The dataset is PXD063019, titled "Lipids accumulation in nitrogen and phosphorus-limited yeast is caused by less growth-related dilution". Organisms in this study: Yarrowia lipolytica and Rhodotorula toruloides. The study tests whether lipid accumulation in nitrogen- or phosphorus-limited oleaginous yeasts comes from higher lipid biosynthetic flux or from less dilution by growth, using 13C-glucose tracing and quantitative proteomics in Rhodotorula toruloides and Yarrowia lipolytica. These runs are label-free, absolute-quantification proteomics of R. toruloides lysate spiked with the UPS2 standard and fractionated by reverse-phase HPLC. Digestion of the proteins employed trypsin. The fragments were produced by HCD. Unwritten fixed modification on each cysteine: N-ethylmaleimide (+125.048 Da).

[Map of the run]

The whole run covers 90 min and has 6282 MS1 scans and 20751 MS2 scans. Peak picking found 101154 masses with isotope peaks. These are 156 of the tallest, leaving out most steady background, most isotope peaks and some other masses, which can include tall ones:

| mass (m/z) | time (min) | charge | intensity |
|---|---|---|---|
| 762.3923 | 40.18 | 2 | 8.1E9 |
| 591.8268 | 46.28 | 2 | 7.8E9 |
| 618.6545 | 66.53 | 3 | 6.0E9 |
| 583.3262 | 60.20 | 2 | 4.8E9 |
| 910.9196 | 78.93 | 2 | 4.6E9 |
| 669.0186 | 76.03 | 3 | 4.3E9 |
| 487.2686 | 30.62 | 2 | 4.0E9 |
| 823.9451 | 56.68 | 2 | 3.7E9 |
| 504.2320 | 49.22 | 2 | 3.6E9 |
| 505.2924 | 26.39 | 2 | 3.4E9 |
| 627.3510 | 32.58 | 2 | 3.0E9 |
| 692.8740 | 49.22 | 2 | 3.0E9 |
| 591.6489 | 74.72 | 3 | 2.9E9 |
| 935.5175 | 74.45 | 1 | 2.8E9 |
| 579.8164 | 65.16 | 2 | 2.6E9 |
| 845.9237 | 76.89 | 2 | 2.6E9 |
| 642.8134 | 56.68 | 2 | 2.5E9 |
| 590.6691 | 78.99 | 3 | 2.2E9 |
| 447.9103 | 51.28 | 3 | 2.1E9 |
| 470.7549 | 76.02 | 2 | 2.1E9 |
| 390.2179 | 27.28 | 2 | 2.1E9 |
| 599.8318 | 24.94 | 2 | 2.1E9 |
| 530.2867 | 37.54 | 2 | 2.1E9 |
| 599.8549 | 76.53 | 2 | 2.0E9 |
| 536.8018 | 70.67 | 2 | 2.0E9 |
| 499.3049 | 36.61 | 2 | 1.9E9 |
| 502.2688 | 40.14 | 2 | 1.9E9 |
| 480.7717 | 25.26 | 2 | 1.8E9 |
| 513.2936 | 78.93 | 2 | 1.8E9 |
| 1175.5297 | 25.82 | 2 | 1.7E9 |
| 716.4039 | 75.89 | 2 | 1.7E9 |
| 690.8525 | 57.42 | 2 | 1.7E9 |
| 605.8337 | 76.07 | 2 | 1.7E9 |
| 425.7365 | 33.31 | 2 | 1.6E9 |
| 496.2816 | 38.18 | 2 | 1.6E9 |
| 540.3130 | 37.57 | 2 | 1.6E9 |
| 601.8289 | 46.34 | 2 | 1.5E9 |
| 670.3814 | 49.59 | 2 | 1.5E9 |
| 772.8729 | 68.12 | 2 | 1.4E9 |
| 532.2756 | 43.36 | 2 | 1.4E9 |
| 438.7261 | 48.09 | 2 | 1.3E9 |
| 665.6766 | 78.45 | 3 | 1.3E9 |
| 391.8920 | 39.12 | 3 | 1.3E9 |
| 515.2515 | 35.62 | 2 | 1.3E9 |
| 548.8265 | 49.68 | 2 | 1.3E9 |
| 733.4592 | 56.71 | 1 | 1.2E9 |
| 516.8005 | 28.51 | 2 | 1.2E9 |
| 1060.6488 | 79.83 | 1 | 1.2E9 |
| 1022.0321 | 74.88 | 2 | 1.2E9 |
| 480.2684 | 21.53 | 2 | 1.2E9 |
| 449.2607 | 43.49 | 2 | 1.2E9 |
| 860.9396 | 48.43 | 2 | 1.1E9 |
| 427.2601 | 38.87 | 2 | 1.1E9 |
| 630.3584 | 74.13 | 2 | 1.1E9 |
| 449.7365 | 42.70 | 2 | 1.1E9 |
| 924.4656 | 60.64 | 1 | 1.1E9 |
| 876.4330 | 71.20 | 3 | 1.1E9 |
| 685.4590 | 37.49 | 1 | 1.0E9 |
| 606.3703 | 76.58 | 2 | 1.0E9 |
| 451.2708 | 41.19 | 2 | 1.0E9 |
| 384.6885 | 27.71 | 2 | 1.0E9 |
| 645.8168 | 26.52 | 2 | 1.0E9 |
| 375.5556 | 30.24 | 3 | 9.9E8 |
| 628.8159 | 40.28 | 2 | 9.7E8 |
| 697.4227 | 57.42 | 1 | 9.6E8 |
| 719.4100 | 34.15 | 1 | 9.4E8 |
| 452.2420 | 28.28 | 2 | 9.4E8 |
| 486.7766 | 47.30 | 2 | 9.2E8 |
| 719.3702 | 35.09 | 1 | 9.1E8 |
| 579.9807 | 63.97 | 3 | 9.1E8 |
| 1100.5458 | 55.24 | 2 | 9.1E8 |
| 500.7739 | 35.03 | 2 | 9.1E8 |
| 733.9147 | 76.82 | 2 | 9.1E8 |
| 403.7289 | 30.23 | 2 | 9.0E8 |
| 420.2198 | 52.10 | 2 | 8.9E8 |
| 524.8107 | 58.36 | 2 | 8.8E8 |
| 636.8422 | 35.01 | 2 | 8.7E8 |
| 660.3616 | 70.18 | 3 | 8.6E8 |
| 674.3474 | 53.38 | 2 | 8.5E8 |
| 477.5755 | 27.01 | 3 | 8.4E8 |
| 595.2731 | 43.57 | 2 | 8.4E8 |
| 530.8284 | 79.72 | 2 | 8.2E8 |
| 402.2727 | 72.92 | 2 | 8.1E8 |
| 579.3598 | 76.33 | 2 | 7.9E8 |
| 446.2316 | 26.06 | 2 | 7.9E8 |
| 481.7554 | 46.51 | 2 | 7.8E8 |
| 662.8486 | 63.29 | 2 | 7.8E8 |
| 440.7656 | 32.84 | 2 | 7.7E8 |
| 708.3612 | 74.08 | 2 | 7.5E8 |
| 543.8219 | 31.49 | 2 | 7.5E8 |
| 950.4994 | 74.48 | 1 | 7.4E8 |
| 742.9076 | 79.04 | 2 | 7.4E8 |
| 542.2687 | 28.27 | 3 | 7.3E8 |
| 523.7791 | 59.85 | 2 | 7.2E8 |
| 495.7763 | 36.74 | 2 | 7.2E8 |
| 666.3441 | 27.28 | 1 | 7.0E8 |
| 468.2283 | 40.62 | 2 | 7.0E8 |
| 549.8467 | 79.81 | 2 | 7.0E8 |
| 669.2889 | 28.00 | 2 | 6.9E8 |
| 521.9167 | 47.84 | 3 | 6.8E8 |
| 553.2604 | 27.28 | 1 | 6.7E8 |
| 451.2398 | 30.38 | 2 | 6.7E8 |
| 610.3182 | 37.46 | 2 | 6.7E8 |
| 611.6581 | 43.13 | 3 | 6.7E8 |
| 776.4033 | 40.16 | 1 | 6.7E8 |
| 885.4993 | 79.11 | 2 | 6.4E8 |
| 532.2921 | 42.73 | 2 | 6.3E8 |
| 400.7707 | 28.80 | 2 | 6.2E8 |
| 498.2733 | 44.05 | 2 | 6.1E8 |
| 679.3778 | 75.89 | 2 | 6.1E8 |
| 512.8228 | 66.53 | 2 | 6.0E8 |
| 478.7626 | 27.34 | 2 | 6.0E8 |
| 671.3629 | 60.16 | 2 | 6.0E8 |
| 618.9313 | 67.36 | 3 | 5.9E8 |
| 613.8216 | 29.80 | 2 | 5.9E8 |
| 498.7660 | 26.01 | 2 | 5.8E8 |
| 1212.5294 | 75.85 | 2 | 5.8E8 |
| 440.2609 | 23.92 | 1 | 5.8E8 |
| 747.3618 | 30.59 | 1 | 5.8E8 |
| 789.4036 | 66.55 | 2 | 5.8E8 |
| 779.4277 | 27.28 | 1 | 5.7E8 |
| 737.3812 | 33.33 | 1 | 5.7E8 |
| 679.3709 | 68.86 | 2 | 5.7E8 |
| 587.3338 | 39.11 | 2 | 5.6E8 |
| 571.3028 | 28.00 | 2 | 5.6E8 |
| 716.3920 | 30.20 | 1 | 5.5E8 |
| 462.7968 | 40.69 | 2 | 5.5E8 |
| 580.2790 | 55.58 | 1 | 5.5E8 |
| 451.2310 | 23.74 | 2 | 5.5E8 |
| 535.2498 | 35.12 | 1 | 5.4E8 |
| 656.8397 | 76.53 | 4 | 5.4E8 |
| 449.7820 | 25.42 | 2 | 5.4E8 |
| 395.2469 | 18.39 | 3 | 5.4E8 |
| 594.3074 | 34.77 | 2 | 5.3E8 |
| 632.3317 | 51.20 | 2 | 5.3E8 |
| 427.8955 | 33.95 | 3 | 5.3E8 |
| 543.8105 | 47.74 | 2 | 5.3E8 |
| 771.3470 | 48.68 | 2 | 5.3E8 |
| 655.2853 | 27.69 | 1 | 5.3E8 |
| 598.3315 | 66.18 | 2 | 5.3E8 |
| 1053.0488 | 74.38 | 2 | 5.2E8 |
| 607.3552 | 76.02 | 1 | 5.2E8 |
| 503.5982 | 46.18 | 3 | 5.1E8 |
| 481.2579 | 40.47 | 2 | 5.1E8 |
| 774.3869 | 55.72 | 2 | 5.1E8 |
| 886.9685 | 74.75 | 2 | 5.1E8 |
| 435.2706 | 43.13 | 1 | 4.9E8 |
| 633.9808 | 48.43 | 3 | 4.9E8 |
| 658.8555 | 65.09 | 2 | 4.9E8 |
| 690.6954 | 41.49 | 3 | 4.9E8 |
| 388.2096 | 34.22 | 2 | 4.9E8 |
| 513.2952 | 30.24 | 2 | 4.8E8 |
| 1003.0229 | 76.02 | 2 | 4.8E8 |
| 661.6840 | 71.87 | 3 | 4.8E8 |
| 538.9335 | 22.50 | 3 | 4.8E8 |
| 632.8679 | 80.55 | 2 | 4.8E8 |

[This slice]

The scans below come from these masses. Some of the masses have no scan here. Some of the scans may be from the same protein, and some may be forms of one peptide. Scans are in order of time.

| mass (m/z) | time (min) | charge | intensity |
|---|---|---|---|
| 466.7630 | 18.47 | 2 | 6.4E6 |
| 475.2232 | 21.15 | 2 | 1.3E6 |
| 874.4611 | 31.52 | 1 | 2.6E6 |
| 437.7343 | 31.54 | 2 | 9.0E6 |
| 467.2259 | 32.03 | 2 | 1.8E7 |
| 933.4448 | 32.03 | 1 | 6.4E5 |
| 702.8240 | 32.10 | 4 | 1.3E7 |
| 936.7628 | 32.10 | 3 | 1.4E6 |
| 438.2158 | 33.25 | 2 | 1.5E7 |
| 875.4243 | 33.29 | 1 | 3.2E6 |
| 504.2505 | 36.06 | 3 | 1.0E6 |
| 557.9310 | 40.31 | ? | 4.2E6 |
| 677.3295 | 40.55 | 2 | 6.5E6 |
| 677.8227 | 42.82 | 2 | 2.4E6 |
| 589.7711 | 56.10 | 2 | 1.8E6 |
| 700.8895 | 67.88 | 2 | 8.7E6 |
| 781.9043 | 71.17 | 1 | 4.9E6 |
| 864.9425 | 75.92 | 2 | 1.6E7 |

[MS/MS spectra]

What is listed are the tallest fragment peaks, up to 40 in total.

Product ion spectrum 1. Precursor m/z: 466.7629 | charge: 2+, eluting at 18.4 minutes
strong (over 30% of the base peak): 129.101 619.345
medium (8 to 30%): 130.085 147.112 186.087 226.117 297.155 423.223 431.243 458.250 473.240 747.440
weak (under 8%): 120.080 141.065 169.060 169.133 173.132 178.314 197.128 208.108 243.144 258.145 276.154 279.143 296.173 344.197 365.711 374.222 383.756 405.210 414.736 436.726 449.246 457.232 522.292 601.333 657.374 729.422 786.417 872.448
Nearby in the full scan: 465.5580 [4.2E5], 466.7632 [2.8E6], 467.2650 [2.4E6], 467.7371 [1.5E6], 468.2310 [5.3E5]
Assignments: 120.080 = imm(F), 129.101 = y1-H2O, 130.085 = y1-NH3, 147.112 = y1, 169.060 = b2-NH3, 169.133 = internal-PV-CO, 186.087 = b2, 197.128 = internal-PV, 243.144 = internal-NK, 258.145 = y2-H2O, 276.154 = y2, 296.173 = b3-H2O, 297.155 = b3-NH3, 344.197 = internal-PVF, 365.711 = y6-NH3 2+, 374.222 = y6 2+, 405.210 = y3-H2O, 423.223 = y3, 431.243 = y7 2+, 458.250 = p-NH3 2+, 473.240 = internal-PVFE, 522.292 = y4, 601.333 = y5-H2O, 619.345 = y5, 657.374 = b6, 729.422 = y6-H2O, 747.440 = y6, 786.417 = b7
Leading candidate: ANKPVFEK
Confidence: 0.99
Alternatives: none
From: Ketol-acid reductoisomerase, mitochondrial (FGENESH: predicted gene_1.723, A0A0K3C8D1)

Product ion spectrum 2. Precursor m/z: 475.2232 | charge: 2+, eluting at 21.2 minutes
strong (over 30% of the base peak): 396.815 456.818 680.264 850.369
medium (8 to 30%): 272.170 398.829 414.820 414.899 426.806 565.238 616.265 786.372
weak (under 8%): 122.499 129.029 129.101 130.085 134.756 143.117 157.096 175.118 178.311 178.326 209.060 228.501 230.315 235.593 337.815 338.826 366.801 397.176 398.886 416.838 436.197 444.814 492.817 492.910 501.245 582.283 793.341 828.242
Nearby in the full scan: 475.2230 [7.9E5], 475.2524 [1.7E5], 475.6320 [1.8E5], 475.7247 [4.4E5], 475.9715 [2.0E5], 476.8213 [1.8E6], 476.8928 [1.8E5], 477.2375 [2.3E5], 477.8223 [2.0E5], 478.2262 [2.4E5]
Assignments: 129.101 = a2, 157.096 = b2, 175.118 = y1, 397.176 = y6 2+, 436.197 = y3, 565.238 = y4, 616.265 = y5-CH4SO, 680.264 = y5, 786.372 = y7-CH4SO, 793.341 = y6, 850.369 = y7
Leading candidate: VGIDENM(+15.99)R
Confidence: 0.99
Alternatives: none
From: BY PROTMAP: gi|472582158|gb|EMS19854.1| guanine deaminase [Rhodosporidium toruloides NP11] gi|647399740|emb|CDR44723.1| RHTO0S09e07998g1_1 [Rhodosporidium toruloides] (FGENESH: predicted gene_11.15, A0A0K3CL24)

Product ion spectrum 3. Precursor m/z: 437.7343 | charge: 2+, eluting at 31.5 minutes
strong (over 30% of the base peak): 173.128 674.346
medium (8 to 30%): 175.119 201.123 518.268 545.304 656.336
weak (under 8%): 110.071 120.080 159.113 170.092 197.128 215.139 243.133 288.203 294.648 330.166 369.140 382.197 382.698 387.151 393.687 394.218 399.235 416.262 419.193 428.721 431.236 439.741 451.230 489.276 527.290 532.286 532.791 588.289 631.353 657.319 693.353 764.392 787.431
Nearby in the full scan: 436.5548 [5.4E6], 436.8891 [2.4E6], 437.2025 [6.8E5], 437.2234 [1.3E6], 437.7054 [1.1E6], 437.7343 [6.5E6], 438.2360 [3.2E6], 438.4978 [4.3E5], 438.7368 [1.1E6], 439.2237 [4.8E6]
Assignments: 173.128 = a2, 175.119 = y1, 201.123 = b2, 215.139 = internal-LE-CO, 243.133 = internal-LE, 288.203 = y2, 330.166 = b3, 369.140 = internal-EEQ-H2O, 387.151 = internal-EEQ, 394.218 = y6 2+, 399.235 = y3-NH3, 416.262 = y3, 527.290 = y4-H2O, 545.304 = y4, 656.336 = y5-H2O, 657.319 = y5-NH3, 674.346 = y5, 787.431 = y6
Leading candidate: SLEEQLR
Confidence: 0.85
Alternatives: SLEEQIR, 0.10
From: Spindle assembly checkpoint component MAD1 (FGENESH: predicted gene_3.412, A0A0K3CC21)

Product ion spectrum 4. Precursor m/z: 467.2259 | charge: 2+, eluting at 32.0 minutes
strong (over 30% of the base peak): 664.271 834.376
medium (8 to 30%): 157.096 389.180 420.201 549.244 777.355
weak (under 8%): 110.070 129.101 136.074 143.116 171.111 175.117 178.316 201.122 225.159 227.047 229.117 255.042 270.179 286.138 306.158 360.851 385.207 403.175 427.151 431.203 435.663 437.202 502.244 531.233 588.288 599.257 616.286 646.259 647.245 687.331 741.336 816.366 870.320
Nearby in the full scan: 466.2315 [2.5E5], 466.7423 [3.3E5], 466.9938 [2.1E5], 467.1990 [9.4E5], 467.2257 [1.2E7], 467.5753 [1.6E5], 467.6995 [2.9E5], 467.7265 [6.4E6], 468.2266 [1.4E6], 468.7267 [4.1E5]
Against scan 2, the neutral mass is about 15.99 Da lighter. The peaks in common include that scan's b2 and y1. Moved by the same mass, divided by the ion's charge: that scan's y3 to 420.201, y4 to 549.244, y5 to 664.271, y6 to 777.355, y6 2+ to 389.180.
Assignments: 129.101 = a2, 143.116 = internal-GI-CO, 157.096 = b2, 171.111 = internal-GI, 175.117 = y1, 201.122 = internal-ID-CO, 229.117 = internal-ID, 270.179 = b3, 286.138 = internal-GID, 306.158 = y2, 385.207 = b4, 389.180 = y6 2+, 403.175 = y3-NH3, 420.201 = y3, 531.233 = y4-H2O, 549.244 = y4, 646.259 = y5-H2O, 647.245 = y5-NH3, 664.271 = y5, 777.355 = y6, 816.366 = y7-H2O, 834.376 = y7
Leading candidate: VGIDENMR
Confidence: 0.99
Alternatives: none
From: BY PROTMAP: gi|472582158|gb|EMS19854.1| guanine deaminase [Rhodosporidium toruloides NP11] gi|647399740|emb|CDR44723.1| RHTO0S09e07998g1_1 [Rhodosporidium toruloides] (FGENESH: predicted gene_11.15, A0A0K3CL24)

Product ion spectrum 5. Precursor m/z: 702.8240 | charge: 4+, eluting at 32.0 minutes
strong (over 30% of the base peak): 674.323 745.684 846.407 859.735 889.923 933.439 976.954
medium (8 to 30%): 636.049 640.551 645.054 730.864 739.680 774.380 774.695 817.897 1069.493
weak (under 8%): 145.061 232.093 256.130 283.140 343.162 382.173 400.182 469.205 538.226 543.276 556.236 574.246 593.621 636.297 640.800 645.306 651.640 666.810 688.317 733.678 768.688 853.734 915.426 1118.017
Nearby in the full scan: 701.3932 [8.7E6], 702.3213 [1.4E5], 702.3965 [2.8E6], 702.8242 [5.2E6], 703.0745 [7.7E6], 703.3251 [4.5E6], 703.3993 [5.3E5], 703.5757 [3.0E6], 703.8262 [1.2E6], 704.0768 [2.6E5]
Assignments: 145.061 = b2, 232.093 = b3, 256.130 = internal-SPA, 283.140 = internal-PGQ, 343.162 = internal-SPAS, 382.173 = b5-H2O, 400.182 = b5, 469.205 = b6-H2O, 543.276 = y10 2+, 556.236 = b7-H2O, 574.246 = b7, 593.621 = y17 3+, 645.054 = y26 4+, 645.306 = y26 4+ iso1, 651.640 = y19 3+, 666.810 = y27 4+, 674.323 = y6, 730.864 = y13 2+, 745.684 = y22 3+, 774.380 = y14 2+, 774.695 = y23 3+, 817.897 = y15 2+, 846.407 = y16 2+, 859.735 = y26 3+, 889.923 = y17 2+, 933.439 = y18 2+, 976.954 = y19 2+, 1069.493 = y21 2+, 1118.017 = y22 2+
Leading candidate: SGSPASSPGQSSSGSSIFDRPSASSHSTR
Confidence: 0.99
Alternatives: none
From: Kinase (FGENESH: predicted gene_11.63, A0A0K3CR77)

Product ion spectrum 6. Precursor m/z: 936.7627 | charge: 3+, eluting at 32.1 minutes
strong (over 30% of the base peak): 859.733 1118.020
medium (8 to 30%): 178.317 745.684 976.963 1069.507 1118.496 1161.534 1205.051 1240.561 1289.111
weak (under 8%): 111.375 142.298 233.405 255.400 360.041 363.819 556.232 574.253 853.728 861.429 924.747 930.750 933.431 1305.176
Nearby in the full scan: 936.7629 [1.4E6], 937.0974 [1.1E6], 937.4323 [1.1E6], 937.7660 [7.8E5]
The same neutral mass as scan 5, in a different charge state and at about the same time. The peaks in common include scan 5's b7, y18 2+, y19 2+, y21 2+, y22 2+ and y26 3+.
Assignments: 556.232 = b7-H2O, 574.253 = b7, 859.733 = y26 3+, 930.750 = p-H2O 3+, 933.431 = y18 2+, 976.963 = y19 2+, 1069.507 = y21 2+, 1118.020 = y22 2+, 1161.534 = y23 2+, 1205.051 = y24 2+, 1240.561 = y25 2+, 1289.111 = y26 2+
Leading candidate: SGSPASSPGQSSSGSSIFDRPSASSHSTR
Confidence: 0.90
Alternatives: none
From: Kinase (FGENESH: predicted gene_11.63, A0A0K3CR77)

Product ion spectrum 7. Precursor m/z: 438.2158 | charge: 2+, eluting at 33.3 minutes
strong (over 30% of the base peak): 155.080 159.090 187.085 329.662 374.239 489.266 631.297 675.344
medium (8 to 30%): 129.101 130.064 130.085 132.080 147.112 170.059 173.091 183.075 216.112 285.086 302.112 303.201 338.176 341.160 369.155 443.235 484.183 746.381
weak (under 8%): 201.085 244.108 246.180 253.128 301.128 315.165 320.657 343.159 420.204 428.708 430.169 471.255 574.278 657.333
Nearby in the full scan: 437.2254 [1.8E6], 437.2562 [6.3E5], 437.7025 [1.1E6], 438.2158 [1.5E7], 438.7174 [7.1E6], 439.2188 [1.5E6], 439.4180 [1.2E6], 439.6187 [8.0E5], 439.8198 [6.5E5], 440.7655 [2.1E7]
Assignments: 129.101 = y1-H2O, 130.085 = y1-NH3, 147.112 = y1, 159.090 = imm(W), 173.091 = a2, 183.075 = b2-H2O, 201.085 = b2, 246.180 = y2, 302.112 = internal-WD, 303.201 = y3, 329.662 = y6-NH3 2+, 338.176 = y6 2+, 343.159 = internal-DAGV, 369.155 = b3-H2O, 374.239 = y4, 430.169 = internal-WDAG, 471.255 = y5-H2O, 484.183 = b4-H2O, 489.266 = y5, 657.333 = y6-H2O, 675.344 = y6, 746.381 = y7
Leading candidate: EAWDAGVK
Confidence: 0.99
Alternatives: none
From: BY PROTMAP: gi|472582158|gb|EMS19854.1| guanine deaminase [Rhodosporidium toruloides NP11] gi|647399740|emb|CDR44723.1| RHTO0S09e07998g1_1 [Rhodosporidium toruloides] (FGENESH: predicted gene_11.15, A0A0K3CL24)

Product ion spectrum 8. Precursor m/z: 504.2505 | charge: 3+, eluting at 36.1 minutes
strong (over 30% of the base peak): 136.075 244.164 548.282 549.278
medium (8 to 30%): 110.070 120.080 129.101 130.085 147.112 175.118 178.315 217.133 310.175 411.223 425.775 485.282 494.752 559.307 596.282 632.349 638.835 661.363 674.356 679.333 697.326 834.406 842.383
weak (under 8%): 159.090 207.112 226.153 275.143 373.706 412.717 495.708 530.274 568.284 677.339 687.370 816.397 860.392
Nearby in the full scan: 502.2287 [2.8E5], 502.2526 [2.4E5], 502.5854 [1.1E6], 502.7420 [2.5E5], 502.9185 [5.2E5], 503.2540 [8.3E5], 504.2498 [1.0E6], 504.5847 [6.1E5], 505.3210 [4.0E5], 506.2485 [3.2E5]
Assignments: 120.080 = imm(F), 136.075 = imm(Y), 175.118 = y1, 275.143 = y4 2+, 530.274 = b9 2+, 549.278 = y4, 677.339 = y5, 816.397 = b7-H2O, 834.406 = b7, 860.392 = y7-H2O
Leading candidate: RSLEFNSQPNYR
Confidence: 0.90
Alternatives: none
From: Ketol-acid reductoisomerase, mitochondrial (FGENESH: predicted gene_1.723, A0A0K3C8D1) (or a close relative)

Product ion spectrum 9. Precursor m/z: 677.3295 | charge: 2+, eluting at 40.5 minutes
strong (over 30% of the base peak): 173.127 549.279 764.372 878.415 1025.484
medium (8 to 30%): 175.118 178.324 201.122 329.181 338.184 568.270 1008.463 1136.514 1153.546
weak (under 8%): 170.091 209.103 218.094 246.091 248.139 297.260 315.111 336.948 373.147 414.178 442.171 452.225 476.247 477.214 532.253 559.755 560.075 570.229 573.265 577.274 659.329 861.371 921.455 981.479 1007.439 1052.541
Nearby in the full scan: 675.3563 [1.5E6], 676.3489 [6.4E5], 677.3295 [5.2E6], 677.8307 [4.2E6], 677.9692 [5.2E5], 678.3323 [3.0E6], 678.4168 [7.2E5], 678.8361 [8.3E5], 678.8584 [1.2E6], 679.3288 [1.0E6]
Assignments: 173.127 = a2, 175.118 = y1, 201.122 = b2, 329.181 = b3, 338.184 = y2, 452.225 = y3, 476.247 = b4, 532.253 = y4-NH3, 549.279 = y4, 568.270 = y9-H2O 2+, 573.265 = b5-NH3, 577.274 = y9 2+, 764.372 = y6, 861.371 = y7-NH3, 878.415 = y7, 1008.463 = y8-NH3, 1025.484 = y8, 1136.514 = y9-NH3, 1153.546 = y9
Leading candidate: SLQFNSQPNYR
Confidence: 0.99
Alternatives: none
From: Ketol-acid reductoisomerase, mitochondrial (FGENESH: predicted gene_1.723, A0A0K3C8D1)

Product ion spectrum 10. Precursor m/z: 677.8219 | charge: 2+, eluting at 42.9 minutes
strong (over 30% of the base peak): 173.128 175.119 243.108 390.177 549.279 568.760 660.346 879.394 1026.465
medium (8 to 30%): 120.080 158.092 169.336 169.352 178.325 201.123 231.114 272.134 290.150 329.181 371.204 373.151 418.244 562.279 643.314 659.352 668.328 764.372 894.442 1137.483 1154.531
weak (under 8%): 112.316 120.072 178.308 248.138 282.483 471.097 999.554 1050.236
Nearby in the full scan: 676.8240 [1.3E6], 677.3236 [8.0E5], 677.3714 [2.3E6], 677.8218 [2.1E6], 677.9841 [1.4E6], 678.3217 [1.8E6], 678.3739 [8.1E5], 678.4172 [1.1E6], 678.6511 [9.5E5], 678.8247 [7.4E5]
Relative to scan 9, the neutral mass is about 0.98 Da heavier. Recurring here: scan 9's b2, b3, y1, y4 and y6. Shifted by that mass: that scan's y7 to 879.394, y8 to 1026.465, y9 to 1154.531.
Assignments: 120.080 = imm(F), 158.092 = y1-NH3, 173.128 = a2, 175.119 = y1, 201.123 = b2, 329.181 = b3, 549.279 = y4, 568.760 = y9-H2O 2+, 764.372 = y6, 879.394 = y7, 1026.465 = y8, 1137.483 = y9-NH3, 1154.531 = y9
Leading candidate: SLQFN(+0.98)SQPNYR
Confidence: 0.98
Alternatives: none
From: Ketol-acid reductoisomerase, mitochondrial (FGENESH: predicted gene_1.723, A0A0K3C8D1)

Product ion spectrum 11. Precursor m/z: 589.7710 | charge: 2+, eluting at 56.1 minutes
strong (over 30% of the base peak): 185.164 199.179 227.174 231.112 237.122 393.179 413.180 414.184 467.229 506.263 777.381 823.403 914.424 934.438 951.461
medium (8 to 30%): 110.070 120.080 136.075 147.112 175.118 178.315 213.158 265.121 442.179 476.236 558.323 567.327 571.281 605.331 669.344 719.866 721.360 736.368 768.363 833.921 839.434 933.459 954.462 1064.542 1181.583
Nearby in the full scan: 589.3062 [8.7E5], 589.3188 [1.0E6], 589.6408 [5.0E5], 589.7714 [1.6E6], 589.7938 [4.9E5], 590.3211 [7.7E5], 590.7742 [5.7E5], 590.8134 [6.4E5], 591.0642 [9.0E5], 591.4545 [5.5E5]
Assignments: no ion series assigned
Leading candidate: no confident match

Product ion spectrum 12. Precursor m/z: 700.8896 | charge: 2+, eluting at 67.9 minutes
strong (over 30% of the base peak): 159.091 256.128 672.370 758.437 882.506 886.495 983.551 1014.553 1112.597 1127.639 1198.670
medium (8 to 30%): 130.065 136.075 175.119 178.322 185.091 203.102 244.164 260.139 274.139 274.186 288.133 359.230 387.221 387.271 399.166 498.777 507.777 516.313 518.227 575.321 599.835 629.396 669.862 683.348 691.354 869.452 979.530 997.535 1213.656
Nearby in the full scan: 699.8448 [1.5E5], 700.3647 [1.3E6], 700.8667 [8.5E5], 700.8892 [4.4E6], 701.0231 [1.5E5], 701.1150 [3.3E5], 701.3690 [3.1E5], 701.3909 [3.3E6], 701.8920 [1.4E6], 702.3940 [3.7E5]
Assignments: 175.119 = y1, 185.091 = b2-H2O, 203.102 = b2, 256.128 = b3-H2O, 274.139 = b3, 274.186 = y2, 359.230 = a4, 387.221 = b4, 387.271 = y3, 498.777 = y8-H2O 2+, 507.777 = y8 2+, 516.313 = y4, 599.835 = y10 2+, 629.396 = y5, 758.437 = y6, 886.495 = y7, 997.535 = y8-NH3, 1014.553 = y8, 1127.639 = y9, 1198.670 = y10
Leading candidate: TTALQQELELVR
Confidence: 0.99
Alternatives: none
From: Spindle assembly checkpoint component MAD1 (FGENESH: predicted gene_3.412, A0A0K3CC21)
Apparently also in the isolation window: WTETPLPPFSPK, charge 2, m/z 700.37; its peaks: 244.164 = y2, 288.133 = b2, 672.370 = y6, 882.506 = y8, 983.551 = y9, 1112.597 = y10

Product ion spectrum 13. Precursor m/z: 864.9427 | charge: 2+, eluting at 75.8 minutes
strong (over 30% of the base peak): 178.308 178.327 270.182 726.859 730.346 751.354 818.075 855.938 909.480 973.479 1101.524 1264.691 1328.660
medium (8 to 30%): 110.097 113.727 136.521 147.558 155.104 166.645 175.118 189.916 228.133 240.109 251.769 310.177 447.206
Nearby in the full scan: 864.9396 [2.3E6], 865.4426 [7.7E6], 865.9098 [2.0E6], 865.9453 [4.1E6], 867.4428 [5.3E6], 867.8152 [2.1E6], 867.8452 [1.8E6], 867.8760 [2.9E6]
Assignments: 228.133 = internal-GGI, 270.182 = b3, 310.177 = y2, 730.346 = y13 2+, 855.938 = p-H2O 2+, 909.480 = y8-CH4SO, 973.479 = y8, 1101.524 = y9, 1328.660 = y12
Leading candidate: GVLMGGIQGM(+15.99)FLAQYK
Confidence: 0.90
Alternatives: none
From: Ketol-acid reductoisomerase, mitochondrial (FGENESH: predicted gene_1.723, A0A0K3C8D1)

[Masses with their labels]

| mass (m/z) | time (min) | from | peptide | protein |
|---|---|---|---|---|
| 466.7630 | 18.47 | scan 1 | ANKPVFEK | Ketol-acid reductoisomerase, mitochondrial (A0A0K3C8D1) |
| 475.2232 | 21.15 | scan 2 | VGIDENM(+15.99)R | BY PROTMAP: gi|472582158|gb|EMS19854.1| guanine deaminase [Rhodosporidium toruloides NP11] gi|647399740|emb|CDR44723.1| RHTO0S09e07998g1_1 [Rhodosporidium toruloides] (A0A0K3CL24) |
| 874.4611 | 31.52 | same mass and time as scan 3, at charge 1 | SLEEQLR | Spindle assembly checkpoint component MAD1 (A0A0K3CC21) |
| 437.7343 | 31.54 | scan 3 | SLEEQLR | Spindle assembly checkpoint component MAD1 (A0A0K3CC21) |
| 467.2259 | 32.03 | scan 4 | VGIDENMR | BY PROTMAP: gi|472582158|gb|EMS19854.1| guanine deaminase [Rhodosporidium toruloides NP11] gi|647399740|emb|CDR44723.1| RHTO0S09e07998g1_1 [Rhodosporidium toruloides] (A0A0K3CL24) |
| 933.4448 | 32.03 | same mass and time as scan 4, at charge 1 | VGIDENMR | BY PROTMAP: gi|472582158|gb|EMS19854.1| guanine deaminase [Rhodosporidium toruloides NP11] gi|647399740|emb|CDR44723.1| RHTO0S09e07998g1_1 [Rhodosporidium toruloides] (A0A0K3CL24) |
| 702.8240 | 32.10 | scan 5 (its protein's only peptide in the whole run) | SGSPASSPGQSSSGSSIFDRPSASSHSTR | Kinase (A0A0K3CR77) (rests on one peptide) |
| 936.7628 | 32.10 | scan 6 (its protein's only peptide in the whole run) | SGSPASSPGQSSSGSSIFDRPSASSHSTR | Kinase (A0A0K3CR77) (rests on one peptide) |
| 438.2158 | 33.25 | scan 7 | EAWDAGVK | BY PROTMAP: gi|472582158|gb|EMS19854.1| guanine deaminase [Rhodosporidium toruloides NP11] gi|647399740|emb|CDR44723.1| RHTO0S09e07998g1_1 [Rhodosporidium toruloides] (A0A0K3CL24) |
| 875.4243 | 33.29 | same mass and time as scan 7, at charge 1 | EAWDAGVK | BY PROTMAP: gi|472582158|gb|EMS19854.1| guanine deaminase [Rhodosporidium toruloides NP11] gi|647399740|emb|CDR44723.1| RHTO0S09e07998g1_1 [Rhodosporidium toruloides] (A0A0K3CL24) |
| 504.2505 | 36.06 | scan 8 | RSLEFNSQPNYR | Ketol-acid reductoisomerase, mitochondrial (A0A0K3C8D1) (or a close relative) |
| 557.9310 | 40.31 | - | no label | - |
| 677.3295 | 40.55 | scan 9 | SLQFNSQPNYR | Ketol-acid reductoisomerase, mitochondrial (A0A0K3C8D1) |
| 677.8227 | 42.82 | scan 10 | SLQFN(+0.98)SQPNYR | Ketol-acid reductoisomerase, mitochondrial (A0A0K3C8D1) |
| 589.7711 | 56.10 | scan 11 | no label | - |
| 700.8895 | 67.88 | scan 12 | TTALQQELELVR | Spindle assembly checkpoint component MAD1 (A0A0K3CC21) |
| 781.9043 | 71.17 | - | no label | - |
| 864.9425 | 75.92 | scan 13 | GVLMGGIQGM(+15.99)FLAQYK | Ketol-acid reductoisomerase, mitochondrial (A0A0K3C8D1) |

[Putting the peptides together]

- Scans 1, 8, 9, 10 and 13: 4 peptides of Ketol-acid reductoisomerase, mitochondrial (FGENESH: predicted gene_1.723, A0A0K3C8D1). These scans cover residues 257-272, 330-337 and 350-361 of its 393 residues. 1 of the peptides could also come from a close relative.
- Scans 2, 4 and 7: 2 peptides of BY PROTMAP: gi|472582158|gb|EMS19854.1| guanine deaminase [Rhodosporidium toruloides NP11] gi|647399740|emb|CDR44723.1| RHTO0S09e07998g1_1 [Rhodosporidium toruloides] (FGENESH: predicted gene_11.15, A0A0K3CL24). These scans cover residues 326-333 and 346-353 of its 483 residues.
- Scans 3 and 12: 2 peptides of Spindle assembly checkpoint component MAD1 (FGENESH: predicted gene_3.412, A0A0K3CC21). These scans cover residues 245-256 and 552-558 of its 802 residues.